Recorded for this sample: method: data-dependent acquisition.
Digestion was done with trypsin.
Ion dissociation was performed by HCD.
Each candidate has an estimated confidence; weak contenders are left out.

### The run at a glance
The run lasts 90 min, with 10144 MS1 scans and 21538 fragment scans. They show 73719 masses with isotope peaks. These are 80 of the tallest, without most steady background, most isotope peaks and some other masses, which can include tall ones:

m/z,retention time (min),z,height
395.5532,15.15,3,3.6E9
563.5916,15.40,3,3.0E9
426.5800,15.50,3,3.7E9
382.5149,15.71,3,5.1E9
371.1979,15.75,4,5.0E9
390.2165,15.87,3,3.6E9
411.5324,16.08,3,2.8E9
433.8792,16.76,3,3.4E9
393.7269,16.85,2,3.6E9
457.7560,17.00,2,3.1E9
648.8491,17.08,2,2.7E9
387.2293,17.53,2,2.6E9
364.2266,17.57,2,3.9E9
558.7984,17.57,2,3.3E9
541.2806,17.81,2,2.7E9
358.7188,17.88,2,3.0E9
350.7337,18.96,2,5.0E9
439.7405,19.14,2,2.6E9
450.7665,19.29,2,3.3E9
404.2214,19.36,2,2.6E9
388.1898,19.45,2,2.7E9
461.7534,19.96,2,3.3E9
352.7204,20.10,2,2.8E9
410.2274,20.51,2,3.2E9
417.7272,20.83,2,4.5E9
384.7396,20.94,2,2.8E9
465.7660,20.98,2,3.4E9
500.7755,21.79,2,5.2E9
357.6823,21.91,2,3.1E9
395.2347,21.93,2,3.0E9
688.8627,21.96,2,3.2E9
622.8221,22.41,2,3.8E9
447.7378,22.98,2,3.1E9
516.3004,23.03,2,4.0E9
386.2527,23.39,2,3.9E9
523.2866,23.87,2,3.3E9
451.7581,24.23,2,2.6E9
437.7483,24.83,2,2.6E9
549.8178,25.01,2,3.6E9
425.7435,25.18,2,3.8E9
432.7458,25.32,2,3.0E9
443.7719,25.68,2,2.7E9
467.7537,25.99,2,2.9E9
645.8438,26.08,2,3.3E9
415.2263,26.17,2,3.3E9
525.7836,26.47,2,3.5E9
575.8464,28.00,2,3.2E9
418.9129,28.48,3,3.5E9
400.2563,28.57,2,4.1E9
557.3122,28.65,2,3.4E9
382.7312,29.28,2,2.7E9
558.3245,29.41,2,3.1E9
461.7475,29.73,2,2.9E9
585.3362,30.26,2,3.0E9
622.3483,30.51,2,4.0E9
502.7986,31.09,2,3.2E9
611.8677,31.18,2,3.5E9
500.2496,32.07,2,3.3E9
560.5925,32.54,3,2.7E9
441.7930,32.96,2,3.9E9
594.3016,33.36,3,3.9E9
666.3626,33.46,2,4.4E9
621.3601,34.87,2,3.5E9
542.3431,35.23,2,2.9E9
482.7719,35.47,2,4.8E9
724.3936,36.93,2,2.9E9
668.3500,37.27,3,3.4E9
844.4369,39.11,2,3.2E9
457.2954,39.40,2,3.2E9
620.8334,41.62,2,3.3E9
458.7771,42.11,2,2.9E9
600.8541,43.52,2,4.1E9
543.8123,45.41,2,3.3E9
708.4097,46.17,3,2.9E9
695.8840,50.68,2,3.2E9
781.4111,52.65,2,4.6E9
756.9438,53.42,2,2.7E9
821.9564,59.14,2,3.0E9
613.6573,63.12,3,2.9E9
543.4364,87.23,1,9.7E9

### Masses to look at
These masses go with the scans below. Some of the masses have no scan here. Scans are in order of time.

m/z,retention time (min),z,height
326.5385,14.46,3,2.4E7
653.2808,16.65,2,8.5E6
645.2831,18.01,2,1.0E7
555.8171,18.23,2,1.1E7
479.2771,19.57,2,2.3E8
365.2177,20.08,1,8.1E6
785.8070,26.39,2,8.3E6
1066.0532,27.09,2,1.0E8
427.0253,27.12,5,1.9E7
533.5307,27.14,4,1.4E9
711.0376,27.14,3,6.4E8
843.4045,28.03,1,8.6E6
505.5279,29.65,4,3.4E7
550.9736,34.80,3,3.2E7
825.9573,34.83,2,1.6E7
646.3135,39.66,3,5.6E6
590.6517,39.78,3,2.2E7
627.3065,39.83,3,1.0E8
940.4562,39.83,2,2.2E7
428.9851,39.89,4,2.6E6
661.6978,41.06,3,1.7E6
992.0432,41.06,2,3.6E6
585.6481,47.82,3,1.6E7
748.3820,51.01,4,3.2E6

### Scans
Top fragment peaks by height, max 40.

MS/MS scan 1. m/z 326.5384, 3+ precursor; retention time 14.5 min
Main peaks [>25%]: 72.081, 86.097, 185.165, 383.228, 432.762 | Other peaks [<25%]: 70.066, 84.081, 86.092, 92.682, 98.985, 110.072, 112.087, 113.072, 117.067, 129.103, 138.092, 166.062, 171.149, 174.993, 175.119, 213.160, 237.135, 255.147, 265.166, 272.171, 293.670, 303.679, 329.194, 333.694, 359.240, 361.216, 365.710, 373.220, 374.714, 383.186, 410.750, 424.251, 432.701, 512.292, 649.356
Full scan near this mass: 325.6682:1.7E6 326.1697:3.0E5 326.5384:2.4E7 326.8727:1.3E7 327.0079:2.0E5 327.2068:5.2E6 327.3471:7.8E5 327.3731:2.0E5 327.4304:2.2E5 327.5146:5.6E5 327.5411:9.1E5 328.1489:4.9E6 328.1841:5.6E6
Peptide candidates:
1) LVVHRTPR [very strong, 99%]
Annotated peaks: 70.066 (immonium P); 72.081 (immonium V); 86.097 (immonium L/I); 110.072 (immonium H); 112.087 (immonium R-NH3); 175.119 (y1); 185.165 (a2); 213.160 (b2); 237.135 (int. VH); 255.147 (y2-NH3); 265.166 (y4 2+); 272.171 (y2); 333.694 (y5 2+); 373.220 (y3); 374.714 (y6-NH3 2+); 383.228 (y6 2+); 424.251 (y7-NH3 2+); 432.762 (y7 2+); 512.292 (y4-NH3); 649.356 (y5-NH3)

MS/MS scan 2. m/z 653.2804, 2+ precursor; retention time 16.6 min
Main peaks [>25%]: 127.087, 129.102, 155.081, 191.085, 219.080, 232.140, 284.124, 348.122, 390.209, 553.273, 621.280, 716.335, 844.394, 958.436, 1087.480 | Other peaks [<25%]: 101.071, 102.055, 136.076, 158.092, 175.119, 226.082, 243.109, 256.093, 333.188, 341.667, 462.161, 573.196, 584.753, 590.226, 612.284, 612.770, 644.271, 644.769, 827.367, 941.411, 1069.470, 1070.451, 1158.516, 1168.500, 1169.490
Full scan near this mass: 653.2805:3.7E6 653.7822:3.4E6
Peptide candidates:
1) M[Oxidation]AENQYYGTGR [very strong, 99%]
Annotated peaks: 101.071 (immonium Q); 102.055 (immonium E); 136.076 (immonium Y); 155.081 (b2-CH4SO); 158.092 (y1-NH3); 175.119 (y1); 191.085 (a2); 219.080 (b2); 232.140 (y2); 243.109 (int. NQ); 284.124 (b3-CH4SO); 333.188 (y3); 348.122 (b3); 390.209 (y4); 462.161 (b4); 553.273 (y5); 573.196 (b5-NH3); 590.226 (b5); 621.280 (p-CH4SO 2+); 644.271 (p-H2O 2+); 644.769 (p-NH3 2+); 716.335 (y6); 827.367 (y7-NH3); 844.394 (y7); 941.411 (y8-NH3); 958.436 (y8); 1069.470 (y9-H2O); 1070.451 (y9-NH3); 1087.480 (y9); 1158.516 (y10)

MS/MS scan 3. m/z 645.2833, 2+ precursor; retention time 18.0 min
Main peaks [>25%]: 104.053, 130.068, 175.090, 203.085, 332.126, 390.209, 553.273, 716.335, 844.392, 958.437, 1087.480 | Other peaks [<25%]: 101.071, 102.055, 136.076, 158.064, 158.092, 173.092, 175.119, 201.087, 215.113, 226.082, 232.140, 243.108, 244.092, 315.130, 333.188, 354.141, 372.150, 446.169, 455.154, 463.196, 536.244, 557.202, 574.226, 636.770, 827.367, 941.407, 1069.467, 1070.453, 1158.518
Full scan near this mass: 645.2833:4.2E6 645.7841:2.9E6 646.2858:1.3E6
Against scan 2, this peptide measures about 15.99 Da lighter. The peaks in common include scan 2's y3, y4, y5, y6, y7, y8, y9 and y10. Moved by the same mass: scan 2's b2 to 203.085, b3 to 332.126, b4 to 446.169, b5 to 574.226.
Peptide candidates:
1) MAENQYYGTGR [very strong, 99%]
Annotated peaks: 101.071 (immonium Q); 102.055 (immonium E); 104.053 (immonium M); 136.076 (immonium Y); 158.092 (y1-NH3); 173.092 (int. AE-CO); 175.090 (a2); 175.119 (y1); 201.087 (int. AE); 203.085 (b2); 215.113 (y2-NH3); 226.082 (int. EN-H2O); 232.140 (y2); 243.108 (int. NQ); 244.092 (int. EN); 315.130 (int. AEN); 332.126 (b3); 333.188 (y3); 354.141 (int. ENQ-H2O); 372.150 (int. ENQ); 390.209 (y4); 446.169 (b4); 536.244 (y5-NH3); 553.273 (y5); 557.202 (b5-NH3); 574.226 (b5); 636.770 (p-NH3 2+); 716.335 (y6); 827.367 (y7-NH3); 844.392 (y7); 941.407 (y8-NH3); 958.437 (y8); 1069.467 (y9-H2O); 1070.453 (y9-NH3); 1087.480 (y9); 1158.518 (y10)

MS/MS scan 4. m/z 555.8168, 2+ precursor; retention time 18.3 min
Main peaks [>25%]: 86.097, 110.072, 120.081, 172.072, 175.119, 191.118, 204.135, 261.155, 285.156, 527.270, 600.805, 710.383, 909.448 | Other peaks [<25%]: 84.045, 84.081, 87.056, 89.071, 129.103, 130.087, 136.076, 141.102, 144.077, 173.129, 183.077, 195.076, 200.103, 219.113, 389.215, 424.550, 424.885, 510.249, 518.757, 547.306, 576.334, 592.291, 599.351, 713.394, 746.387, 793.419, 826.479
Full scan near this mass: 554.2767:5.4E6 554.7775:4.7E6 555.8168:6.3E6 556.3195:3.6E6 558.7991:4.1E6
Peptide candidates: no reliable match

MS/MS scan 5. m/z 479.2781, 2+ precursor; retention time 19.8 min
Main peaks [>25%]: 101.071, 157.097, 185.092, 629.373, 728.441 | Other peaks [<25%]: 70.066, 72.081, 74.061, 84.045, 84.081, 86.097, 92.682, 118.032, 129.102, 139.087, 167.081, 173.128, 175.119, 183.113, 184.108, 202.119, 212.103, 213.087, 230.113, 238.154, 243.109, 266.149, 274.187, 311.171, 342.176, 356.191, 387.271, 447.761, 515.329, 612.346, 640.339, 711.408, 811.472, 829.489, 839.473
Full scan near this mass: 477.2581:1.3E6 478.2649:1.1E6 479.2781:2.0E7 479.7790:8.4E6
Peptide candidates:
1) QTVNQIVR [moderate, 75%]
2) something unlisted [very weak, 25%]
Annotated peaks: 72.081 (immonium V); 74.061 (immonium T); 84.045 (immonium Q-NH3); 86.097 (immonium L/I); 101.071 (a1); 175.119 (y1); 202.119 (a2); 212.103 (b2-H2O); 213.087 (b2-NH3); 230.113 (b2); 243.109 (int. NQ); 274.187 (y2); 311.171 (b3-H2O); 342.176 (int. VNQ); 356.191 (int. NQI); 387.271 (y3); 515.329 (y4); 612.346 (y5-NH3); 629.373 (y5); 711.408 (y6-NH3); 728.441 (y6); 811.472 (y7-H2O); 829.489 (y7)

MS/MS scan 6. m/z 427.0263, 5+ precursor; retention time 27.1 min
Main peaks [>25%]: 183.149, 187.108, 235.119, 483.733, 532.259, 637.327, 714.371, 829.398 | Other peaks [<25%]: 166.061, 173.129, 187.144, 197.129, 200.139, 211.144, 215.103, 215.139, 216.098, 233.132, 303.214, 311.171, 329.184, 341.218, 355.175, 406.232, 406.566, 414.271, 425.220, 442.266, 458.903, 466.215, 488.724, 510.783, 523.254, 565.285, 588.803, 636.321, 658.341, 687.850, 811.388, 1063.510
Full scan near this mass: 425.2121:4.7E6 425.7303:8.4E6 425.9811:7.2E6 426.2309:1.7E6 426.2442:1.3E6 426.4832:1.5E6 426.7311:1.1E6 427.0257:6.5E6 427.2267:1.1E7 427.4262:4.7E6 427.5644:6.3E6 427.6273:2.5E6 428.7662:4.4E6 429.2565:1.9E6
Peptide candidates:
1) ITNITDVTPIPHN[Deamidated]GC[Carbamidomethyl]RPPK [very strong, 99%]
Annotated peaks: 183.149 (int. PI-CO); 187.108 (int. DV-CO); 187.144 (a2); 197.129 (b2-H2O); 211.144 (int. PI); 215.103 (int. DV); 215.139 (b2); 216.098 (int. TN); 235.119 (int. PH); 311.171 (b3-H2O); 329.184 (b3); 341.218 (y3); 355.175 (y9 3+); 414.271 (a4); 425.220 (y11 3+); 442.266 (b4); 458.903 (y12 3+); 483.733 (y8 2+); 532.259 (y9 2+); 588.803 (y10 2+); 637.327 (y11 2+); 658.341 (b6); 687.850 (y12 2+); 714.371 (y6); 829.398 (y7); 1063.510 (y9)

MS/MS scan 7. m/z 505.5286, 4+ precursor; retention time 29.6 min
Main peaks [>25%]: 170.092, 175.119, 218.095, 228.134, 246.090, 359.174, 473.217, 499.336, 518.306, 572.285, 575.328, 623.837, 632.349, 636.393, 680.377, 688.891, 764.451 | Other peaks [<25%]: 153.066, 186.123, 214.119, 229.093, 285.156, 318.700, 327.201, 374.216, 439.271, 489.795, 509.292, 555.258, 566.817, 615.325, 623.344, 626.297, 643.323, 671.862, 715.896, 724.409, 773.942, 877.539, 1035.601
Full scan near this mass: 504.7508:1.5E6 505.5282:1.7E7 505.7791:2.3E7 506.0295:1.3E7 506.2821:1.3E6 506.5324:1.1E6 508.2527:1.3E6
Peptide candidates:
1) NMINVALNNGTLQHPVKGV [strong, 90%]
Annotated peaks: 186.123 (int. KG); 214.119 (int. NV); 218.095 (a2); 228.134 (int. IN); 229.093 (int. NN); 246.090 (b2); 285.156 (int. NVA); 318.700 (y6 2+); 359.174 (b3); 374.216 (y7-NH3 2+); 439.271 (y8 2+); 473.217 (b4); 489.795 (y9 2+); 499.336 (y5); 509.292 (y10-H2O 2+); 518.306 (y10 2+); 555.258 (b5-NH3); 566.817 (y11-NH3 2+); 572.285 (b5); 575.328 (y11 2+); 623.344 (y12-H2O 2+); 623.837 (y12-NH3 2+); 626.297 (b6-NH3); 632.349 (y12 2+); 636.393 (y6); 643.323 (b6); 680.377 (y13-NH3 2+); 688.891 (y13 2+); 715.896 (y14-NH3 2+); 724.409 (y14 2+); 764.451 (y7); 773.942 (y15 2+); 877.539 (y8); 1035.601 (y10)

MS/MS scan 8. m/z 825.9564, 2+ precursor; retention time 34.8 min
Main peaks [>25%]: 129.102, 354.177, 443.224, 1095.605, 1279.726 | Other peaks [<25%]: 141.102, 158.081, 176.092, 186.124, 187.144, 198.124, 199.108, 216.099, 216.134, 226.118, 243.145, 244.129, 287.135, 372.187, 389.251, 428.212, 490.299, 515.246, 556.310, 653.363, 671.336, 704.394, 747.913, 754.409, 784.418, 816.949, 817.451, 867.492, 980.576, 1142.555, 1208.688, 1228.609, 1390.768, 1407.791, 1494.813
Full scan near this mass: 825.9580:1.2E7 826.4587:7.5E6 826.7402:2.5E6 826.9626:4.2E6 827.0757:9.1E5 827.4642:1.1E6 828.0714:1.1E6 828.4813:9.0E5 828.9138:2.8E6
Peptide candidates:
1) [Carbamidomethyl]-VSQALDILTYTNKK [strong, 90%]
Annotated peaks: 129.102 (a1); 216.099 (int. SQ); 216.134 (a2); 226.118 (b2-H2O); 243.145 (int. NK); 244.129 (b2); 287.135 (int. SQA); 354.177 (b3-H2O); 372.187 (b3); 389.251 (y3); 428.212 (int. QALD); 443.224 (b4); 490.299 (y4); 556.310 (b5); 653.363 (y5); 671.336 (b6); 704.394 (y12 2+); 747.913 (y13 2+); 754.409 (y6); 784.418 (b7); 816.949 (p-H2O 2+); 817.451 (p-NH3 2+); 867.492 (y7); 980.576 (y8); 1095.605 (y9); 1208.688 (y10); 1279.726 (y11); 1390.768 (y12-NH3); 1407.791 (y12); 1494.813 (y13)

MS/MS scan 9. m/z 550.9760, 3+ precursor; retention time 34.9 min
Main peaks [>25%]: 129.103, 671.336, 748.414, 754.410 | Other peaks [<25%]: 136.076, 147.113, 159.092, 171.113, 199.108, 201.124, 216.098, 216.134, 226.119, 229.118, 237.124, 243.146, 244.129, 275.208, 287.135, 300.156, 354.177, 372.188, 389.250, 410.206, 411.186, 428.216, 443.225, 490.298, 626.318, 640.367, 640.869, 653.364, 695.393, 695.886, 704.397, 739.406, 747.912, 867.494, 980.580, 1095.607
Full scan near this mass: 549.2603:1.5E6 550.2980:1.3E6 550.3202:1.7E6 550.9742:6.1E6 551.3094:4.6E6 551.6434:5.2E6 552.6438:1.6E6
The same neutral mass as scan 8, in a different charge state and at about the same time. Recurring here: that scan's y4, y5, y6, y7, y8, y9, y12 2+ and y13 2+.
Peptide candidates:
1) [Carbamidomethyl]-VSQALDILTYTNKK [strong, 90%]
Annotated peaks: 129.103 (a1); 136.076 (immonium Y); 147.113 (y1); 201.124 (int. LD-CO); 216.098 (int. SQ); 216.134 (a2); 226.119 (b2-H2O); 229.118 (int. LD); 243.146 (int. NK); 244.129 (b2); 275.208 (y2); 287.135 (int. SQA); 300.156 (int. ALD); 354.177 (b3-H2O); 372.188 (b3); 389.250 (y3); 428.216 (int. QALD); 443.225 (b4); 490.298 (y4); 640.367 (y11 2+); 640.869 (y11 2+ iso1); 653.364 (y5); 671.336 (b6); 695.393 (y12-H2O 2+); 695.886 (y12-NH3 2+); 704.397 (y12 2+); 739.406 (y13-NH3 2+); 747.912 (y13 2+); 748.414 (y13 2+ iso1); 754.410 (y6); 867.494 (y7); 980.580 (y8); 1095.607 (y9)

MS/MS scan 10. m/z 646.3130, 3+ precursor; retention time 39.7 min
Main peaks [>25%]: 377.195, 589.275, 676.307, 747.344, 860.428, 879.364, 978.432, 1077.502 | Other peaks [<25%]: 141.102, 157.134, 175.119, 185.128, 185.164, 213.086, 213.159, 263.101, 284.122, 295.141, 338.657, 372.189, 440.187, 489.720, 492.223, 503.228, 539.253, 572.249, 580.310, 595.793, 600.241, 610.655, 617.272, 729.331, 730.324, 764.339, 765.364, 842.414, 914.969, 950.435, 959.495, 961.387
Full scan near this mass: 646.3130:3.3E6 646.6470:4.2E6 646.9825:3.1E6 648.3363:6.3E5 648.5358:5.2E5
Peptide candidates:
1) [Carbamidomethyl]-KGEMNFDVVIASPDAMR [very weak, 30%]
2) K[Carbamidomethyl]GEMNFDVVIASPDAMR [very weak, 25%]
3) KGE[Carbamidomethyl]MNFDVVIASPDAMR [very weak, 10%]
4) something unlisted [very weak, 35%]
Localization is not certain.
Annotated peaks under the best match: 157.134 (int. IA-CO); 175.119 (y1); 185.128 (int. IA); 185.164 (int. VI-CO); 213.086 (int. PD); 213.159 (int. VI); 263.101 (int. FD); 284.122 (int. PDA); 295.141 (y5 2+); 338.657 (y6 2+); 372.189 (b3); 377.195 (y3); 440.187 (b7 2+); 489.720 (b8 2+); 492.223 (y4); 503.228 (b4); 539.253 (b9 2+); 572.249 (y5-NH3); 589.275 (y5); 595.793 (b10 2+); 600.241 (b5-NH3); 617.272 (b5); 676.307 (y6); 729.331 (y7-H2O); 730.324 (y7-NH3); 747.344 (y7); 764.339 (b6); 842.414 (y8-H2O); 860.428 (y8); 879.364 (b7); 950.435 (a8); 959.495 (y9); 978.432 (b8); 1077.502 (b9)

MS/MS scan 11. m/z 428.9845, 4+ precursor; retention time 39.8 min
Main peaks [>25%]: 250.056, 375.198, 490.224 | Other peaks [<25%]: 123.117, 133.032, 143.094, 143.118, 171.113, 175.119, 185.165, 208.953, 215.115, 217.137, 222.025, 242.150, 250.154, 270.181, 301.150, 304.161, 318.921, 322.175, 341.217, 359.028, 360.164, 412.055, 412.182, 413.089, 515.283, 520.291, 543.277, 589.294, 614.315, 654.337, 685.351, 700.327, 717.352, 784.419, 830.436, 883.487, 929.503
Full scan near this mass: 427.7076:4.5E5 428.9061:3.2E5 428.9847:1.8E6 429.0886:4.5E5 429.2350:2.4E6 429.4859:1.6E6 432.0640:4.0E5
Peptide candidates:
1) KGDEIAAVVLQVDAER [very strong, 99%]
Annotated peaks: 143.118 (int. AV-CO); 171.113 (int. AV); 175.119 (y1); 242.150 (int. LQ); 270.181 (int. AVV); 301.150 (b3); 304.161 (y2); 341.217 (int. VLQ); 375.198 (y3); 412.182 (b4-H2O); 490.224 (y4); 515.283 (a5); 543.277 (b5); 589.294 (y5); 614.315 (b6); 685.351 (b7); 700.327 (y6-NH3); 717.352 (y6); 784.419 (b8); 830.436 (y7); 883.487 (b9); 929.503 (y8)

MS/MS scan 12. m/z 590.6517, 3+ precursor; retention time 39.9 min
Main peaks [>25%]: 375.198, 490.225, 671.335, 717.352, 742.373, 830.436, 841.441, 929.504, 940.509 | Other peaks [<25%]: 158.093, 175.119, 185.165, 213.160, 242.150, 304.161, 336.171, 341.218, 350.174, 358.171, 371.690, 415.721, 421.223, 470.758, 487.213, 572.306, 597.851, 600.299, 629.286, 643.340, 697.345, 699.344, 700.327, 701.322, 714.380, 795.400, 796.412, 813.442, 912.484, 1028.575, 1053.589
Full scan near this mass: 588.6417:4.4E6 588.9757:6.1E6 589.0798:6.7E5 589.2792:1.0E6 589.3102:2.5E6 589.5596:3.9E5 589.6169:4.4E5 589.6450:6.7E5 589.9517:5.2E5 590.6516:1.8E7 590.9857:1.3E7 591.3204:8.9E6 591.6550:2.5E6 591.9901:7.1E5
Peptide candidates:
1) [Carbamidomethyl]-KGDEIAAVVLQVDAER [very weak, 30%]
2) K[Carbamidomethyl]GDEIAAVVLQVDAER [very weak, 25%]
3) KGD[Carbamidomethyl]EIAAVVLQVDAER [very weak, 10%]
4) KGDE[Carbamidomethyl]IAAVVLQVDAER [very weak, 10%]
5) something unlisted [very weak, 25%]
Localization is not certain.
Annotated peaks under the best match: 158.093 (y1-NH3); 175.119 (y1); 185.165 (int. VL-CO); 213.160 (int. VL); 242.150 (int. LQ); 304.161 (y2); 336.171 (b6 2+); 341.218 (int. VLQ); 350.174 (y6-H2O 2+); 358.171 (b3); 371.690 (b7 2+); 375.198 (y3); 415.721 (y7 2+); 421.223 (b8 2+); 470.758 (b9 2+); 487.213 (b4); 490.225 (y4); 572.306 (a5); 600.299 (b5); 643.340 (a6); 671.335 (b6); 699.344 (y6-H2O); 700.327 (y6-NH3); 714.380 (a7); 717.352 (y6); 742.373 (b7); 813.442 (a8); 830.436 (y7); 841.441 (b8); 912.484 (y8-NH3); 929.504 (y8); 940.509 (b9); 1028.575 (y9); 1053.589 (b10)

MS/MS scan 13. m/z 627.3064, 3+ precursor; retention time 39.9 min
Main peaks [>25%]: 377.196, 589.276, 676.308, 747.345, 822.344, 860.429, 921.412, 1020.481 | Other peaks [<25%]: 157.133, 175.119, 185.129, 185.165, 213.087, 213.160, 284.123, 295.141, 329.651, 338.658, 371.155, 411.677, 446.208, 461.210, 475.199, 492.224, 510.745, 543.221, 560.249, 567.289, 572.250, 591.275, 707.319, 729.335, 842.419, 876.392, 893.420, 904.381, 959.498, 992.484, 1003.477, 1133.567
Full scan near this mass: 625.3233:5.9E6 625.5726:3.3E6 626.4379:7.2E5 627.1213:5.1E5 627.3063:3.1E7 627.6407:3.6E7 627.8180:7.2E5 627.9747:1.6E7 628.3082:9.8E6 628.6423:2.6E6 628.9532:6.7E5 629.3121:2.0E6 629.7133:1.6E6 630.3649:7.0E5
Peptide candidates:
1) KGEMNFDVVIASPDAMR [very strong, 99%]
Annotated peaks: 157.133 (int. IA-CO); 175.119 (y1); 185.129 (int. IA); 185.165 (int. VI-CO); 213.087 (int. PD); 213.160 (int. VI); 284.123 (int. PDA); 295.141 (y5 2+); 329.651 (y6-H2O 2+); 338.658 (y6 2+); 371.155 (int. ASPD); 377.196 (y3); 411.677 (b7 2+); 446.208 (b4); 461.210 (b8 2+); 475.199 (y4-NH3); 492.224 (y4); 510.745 (b9 2+); 543.221 (b5-NH3); 560.249 (b5); 567.289 (b10 2+); 572.250 (y5-NH3); 589.276 (y5); 676.308 (y6); 707.319 (b6); 729.335 (y7-H2O); 747.345 (y7); 822.344 (b7); 842.419 (y8-H2O); 860.429 (y8); 893.420 (a8); 904.381 (b8-NH3); 921.412 (b8); 959.498 (y9); 992.484 (a9); 1020.481 (b9); 1133.567 (b10)

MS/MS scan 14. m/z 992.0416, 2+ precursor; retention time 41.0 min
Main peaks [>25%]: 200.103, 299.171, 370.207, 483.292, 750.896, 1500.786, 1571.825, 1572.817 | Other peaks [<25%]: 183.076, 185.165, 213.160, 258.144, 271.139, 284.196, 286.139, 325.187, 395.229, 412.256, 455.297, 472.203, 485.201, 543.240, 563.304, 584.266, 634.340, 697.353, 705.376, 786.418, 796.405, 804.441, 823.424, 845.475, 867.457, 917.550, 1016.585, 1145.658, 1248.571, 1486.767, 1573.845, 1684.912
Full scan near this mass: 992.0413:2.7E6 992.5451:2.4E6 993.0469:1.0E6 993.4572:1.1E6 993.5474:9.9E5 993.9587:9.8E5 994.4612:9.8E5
Peptide candidates:
1) AQVIAPNGSEVLVAASTVEK [very strong, 99%]
Annotated peaks: 183.076 (b2-NH3); 185.165 (int. VI-CO); 200.103 (b2); 213.160 (int. VI); 258.144 (y2-H2O); 284.196 (int. VIA); 299.171 (b3); 395.229 (b4-NH3); 412.256 (b4); 455.297 (a5); 483.292 (b5); 485.201 (int. PNGSE); 563.304 (y5); 584.266 (int. PNGSEV); 634.340 (y6); 705.376 (y7); 750.896 (y15 2+); 786.418 (y16 2+); 804.441 (y8); 1016.585 (y10); 1500.786 (y15); 1571.825 (y16); 1572.817 (y16 iso1); 1684.912 (y17)

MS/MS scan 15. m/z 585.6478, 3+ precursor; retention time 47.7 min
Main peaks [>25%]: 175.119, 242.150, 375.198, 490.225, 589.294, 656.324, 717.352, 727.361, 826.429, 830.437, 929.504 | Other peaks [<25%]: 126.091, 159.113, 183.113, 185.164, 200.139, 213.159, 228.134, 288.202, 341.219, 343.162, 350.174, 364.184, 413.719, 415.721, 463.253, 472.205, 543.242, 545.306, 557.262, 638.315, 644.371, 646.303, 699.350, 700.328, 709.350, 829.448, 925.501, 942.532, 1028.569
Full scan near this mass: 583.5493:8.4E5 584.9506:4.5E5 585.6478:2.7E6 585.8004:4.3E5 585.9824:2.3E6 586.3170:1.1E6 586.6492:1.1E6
Relative to scan 11, the neutral mass is about 42.01 Da heavier. Recurring here: that scan's y1, y3, y4, y5, y6, y7 and y8. Moved by the same mass: scan 11's b3 to 343.162, b6 to 656.324, b7 to 727.361, b8 to 826.429, b9 to 925.501.
Peptide candidates:
1) K[Acetyl]GDEIAAVVLQVDAER [weak, 60%]
2) [Acetyl]-KGDEIAAVVLQVDAER [very weak, 25%]
Localization is not certain.
Annotated peaks under the best match: 126.091 (immonium K(ac)-NH3); 175.119 (y1); 185.164 (int. VL-CO); 200.139 (a2); 213.159 (int. VL); 228.134 (b2); 242.150 (int. LQ); 341.219 (int. VLQ); 343.162 (b3); 350.174 (y6-H2O 2+); 364.184 (b7 2+); 375.198 (y3); 413.719 (b8 2+); 415.721 (y7 2+); 463.253 (b9 2+); 472.205 (b4); 490.225 (y4); 589.294 (y5); 638.315 (b6-H2O); 656.324 (b6); 700.328 (y6-NH3); 709.350 (b7-H2O); 717.352 (y6); 727.361 (b7); 826.429 (b8); 830.437 (y7); 925.501 (b9); 929.504 (y8); 1028.569 (y9)

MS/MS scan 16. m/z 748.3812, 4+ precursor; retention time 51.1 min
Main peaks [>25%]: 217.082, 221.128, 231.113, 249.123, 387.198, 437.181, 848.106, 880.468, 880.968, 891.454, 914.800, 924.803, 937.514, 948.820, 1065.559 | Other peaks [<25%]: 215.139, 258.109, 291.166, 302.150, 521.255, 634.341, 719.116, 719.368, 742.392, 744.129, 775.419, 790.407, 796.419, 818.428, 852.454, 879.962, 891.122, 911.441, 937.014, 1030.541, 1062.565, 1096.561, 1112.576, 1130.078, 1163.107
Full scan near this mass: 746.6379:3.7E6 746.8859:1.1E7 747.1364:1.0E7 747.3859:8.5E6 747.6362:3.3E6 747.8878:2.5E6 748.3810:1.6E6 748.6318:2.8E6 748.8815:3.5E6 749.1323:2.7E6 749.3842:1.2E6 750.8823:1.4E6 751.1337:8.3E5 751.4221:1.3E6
Peptide candidates:
1) FTAEGVQEIDYKDIATLK[Carbamidomethyl]NYITESGK [very weak, 30%]
2) something unlisted [moderate, 70%]
Annotated peaks: 221.128 (a2); 231.113 (b2-H2O); 249.123 (b2); 258.109 (int. AEG); 291.166 (y3); 302.150 (b3-H2O); 521.255 (y5); 634.341 (y6); 744.129 (p-NH3 4+); 796.419 (y14-H2O 2+); 848.106 (y22 3+); 891.122 (y23 3+); 891.454 (y23 3+ iso1); 911.441 (y8); 914.800 (y24 3+); 1096.561 (y9)

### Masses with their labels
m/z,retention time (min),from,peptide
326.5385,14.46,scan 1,LVVHRTPR
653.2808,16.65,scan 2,M[Oxidation]AENQYYGTGR
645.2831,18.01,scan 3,MAENQYYGTGR
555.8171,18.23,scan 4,unassigned
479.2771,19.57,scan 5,QTVNQIVR (uncertain)
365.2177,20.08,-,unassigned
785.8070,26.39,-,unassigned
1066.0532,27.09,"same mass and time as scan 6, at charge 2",ITNITDVTPIPHN[Deamidated]GC[Carbamidomethyl]RPPK
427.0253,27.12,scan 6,ITNITDVTPIPHN[Deamidated]GC[Carbamidomethyl]RPPK
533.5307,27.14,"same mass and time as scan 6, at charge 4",ITNITDVTPIPHN[Deamidated]GC[Carbamidomethyl]RPPK
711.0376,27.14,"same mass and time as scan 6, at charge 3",ITNITDVTPIPHN[Deamidated]GC[Carbamidomethyl]RPPK
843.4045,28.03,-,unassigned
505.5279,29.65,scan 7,NMINVALNNGTLQHPVKGV
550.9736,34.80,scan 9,[Carbamidomethyl]-VSQALDILTYTNKK
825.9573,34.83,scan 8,[Carbamidomethyl]-VSQALDILTYTNKK
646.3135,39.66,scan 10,[Carbamidomethyl]-KGEMNFDVVIASPDAMR (only a guess)
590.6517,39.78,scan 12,[Carbamidomethyl]-KGDEIAAVVLQVDAER (only a guess)
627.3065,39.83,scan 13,KGEMNFDVVIASPDAMR
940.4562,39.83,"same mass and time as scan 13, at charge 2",KGEMNFDVVIASPDAMR
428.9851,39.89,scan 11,KGDEIAAVVLQVDAER
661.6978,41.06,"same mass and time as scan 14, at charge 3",AQVIAPNGSEVLVAASTVEK
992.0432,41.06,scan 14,AQVIAPNGSEVLVAASTVEK
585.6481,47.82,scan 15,K[Acetyl]GDEIAAVVLQVDAER (site uncertain)
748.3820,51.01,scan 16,FTAEGVQEIDYKDIATLK[Carbamidomethyl]NYITESGK (only a guess)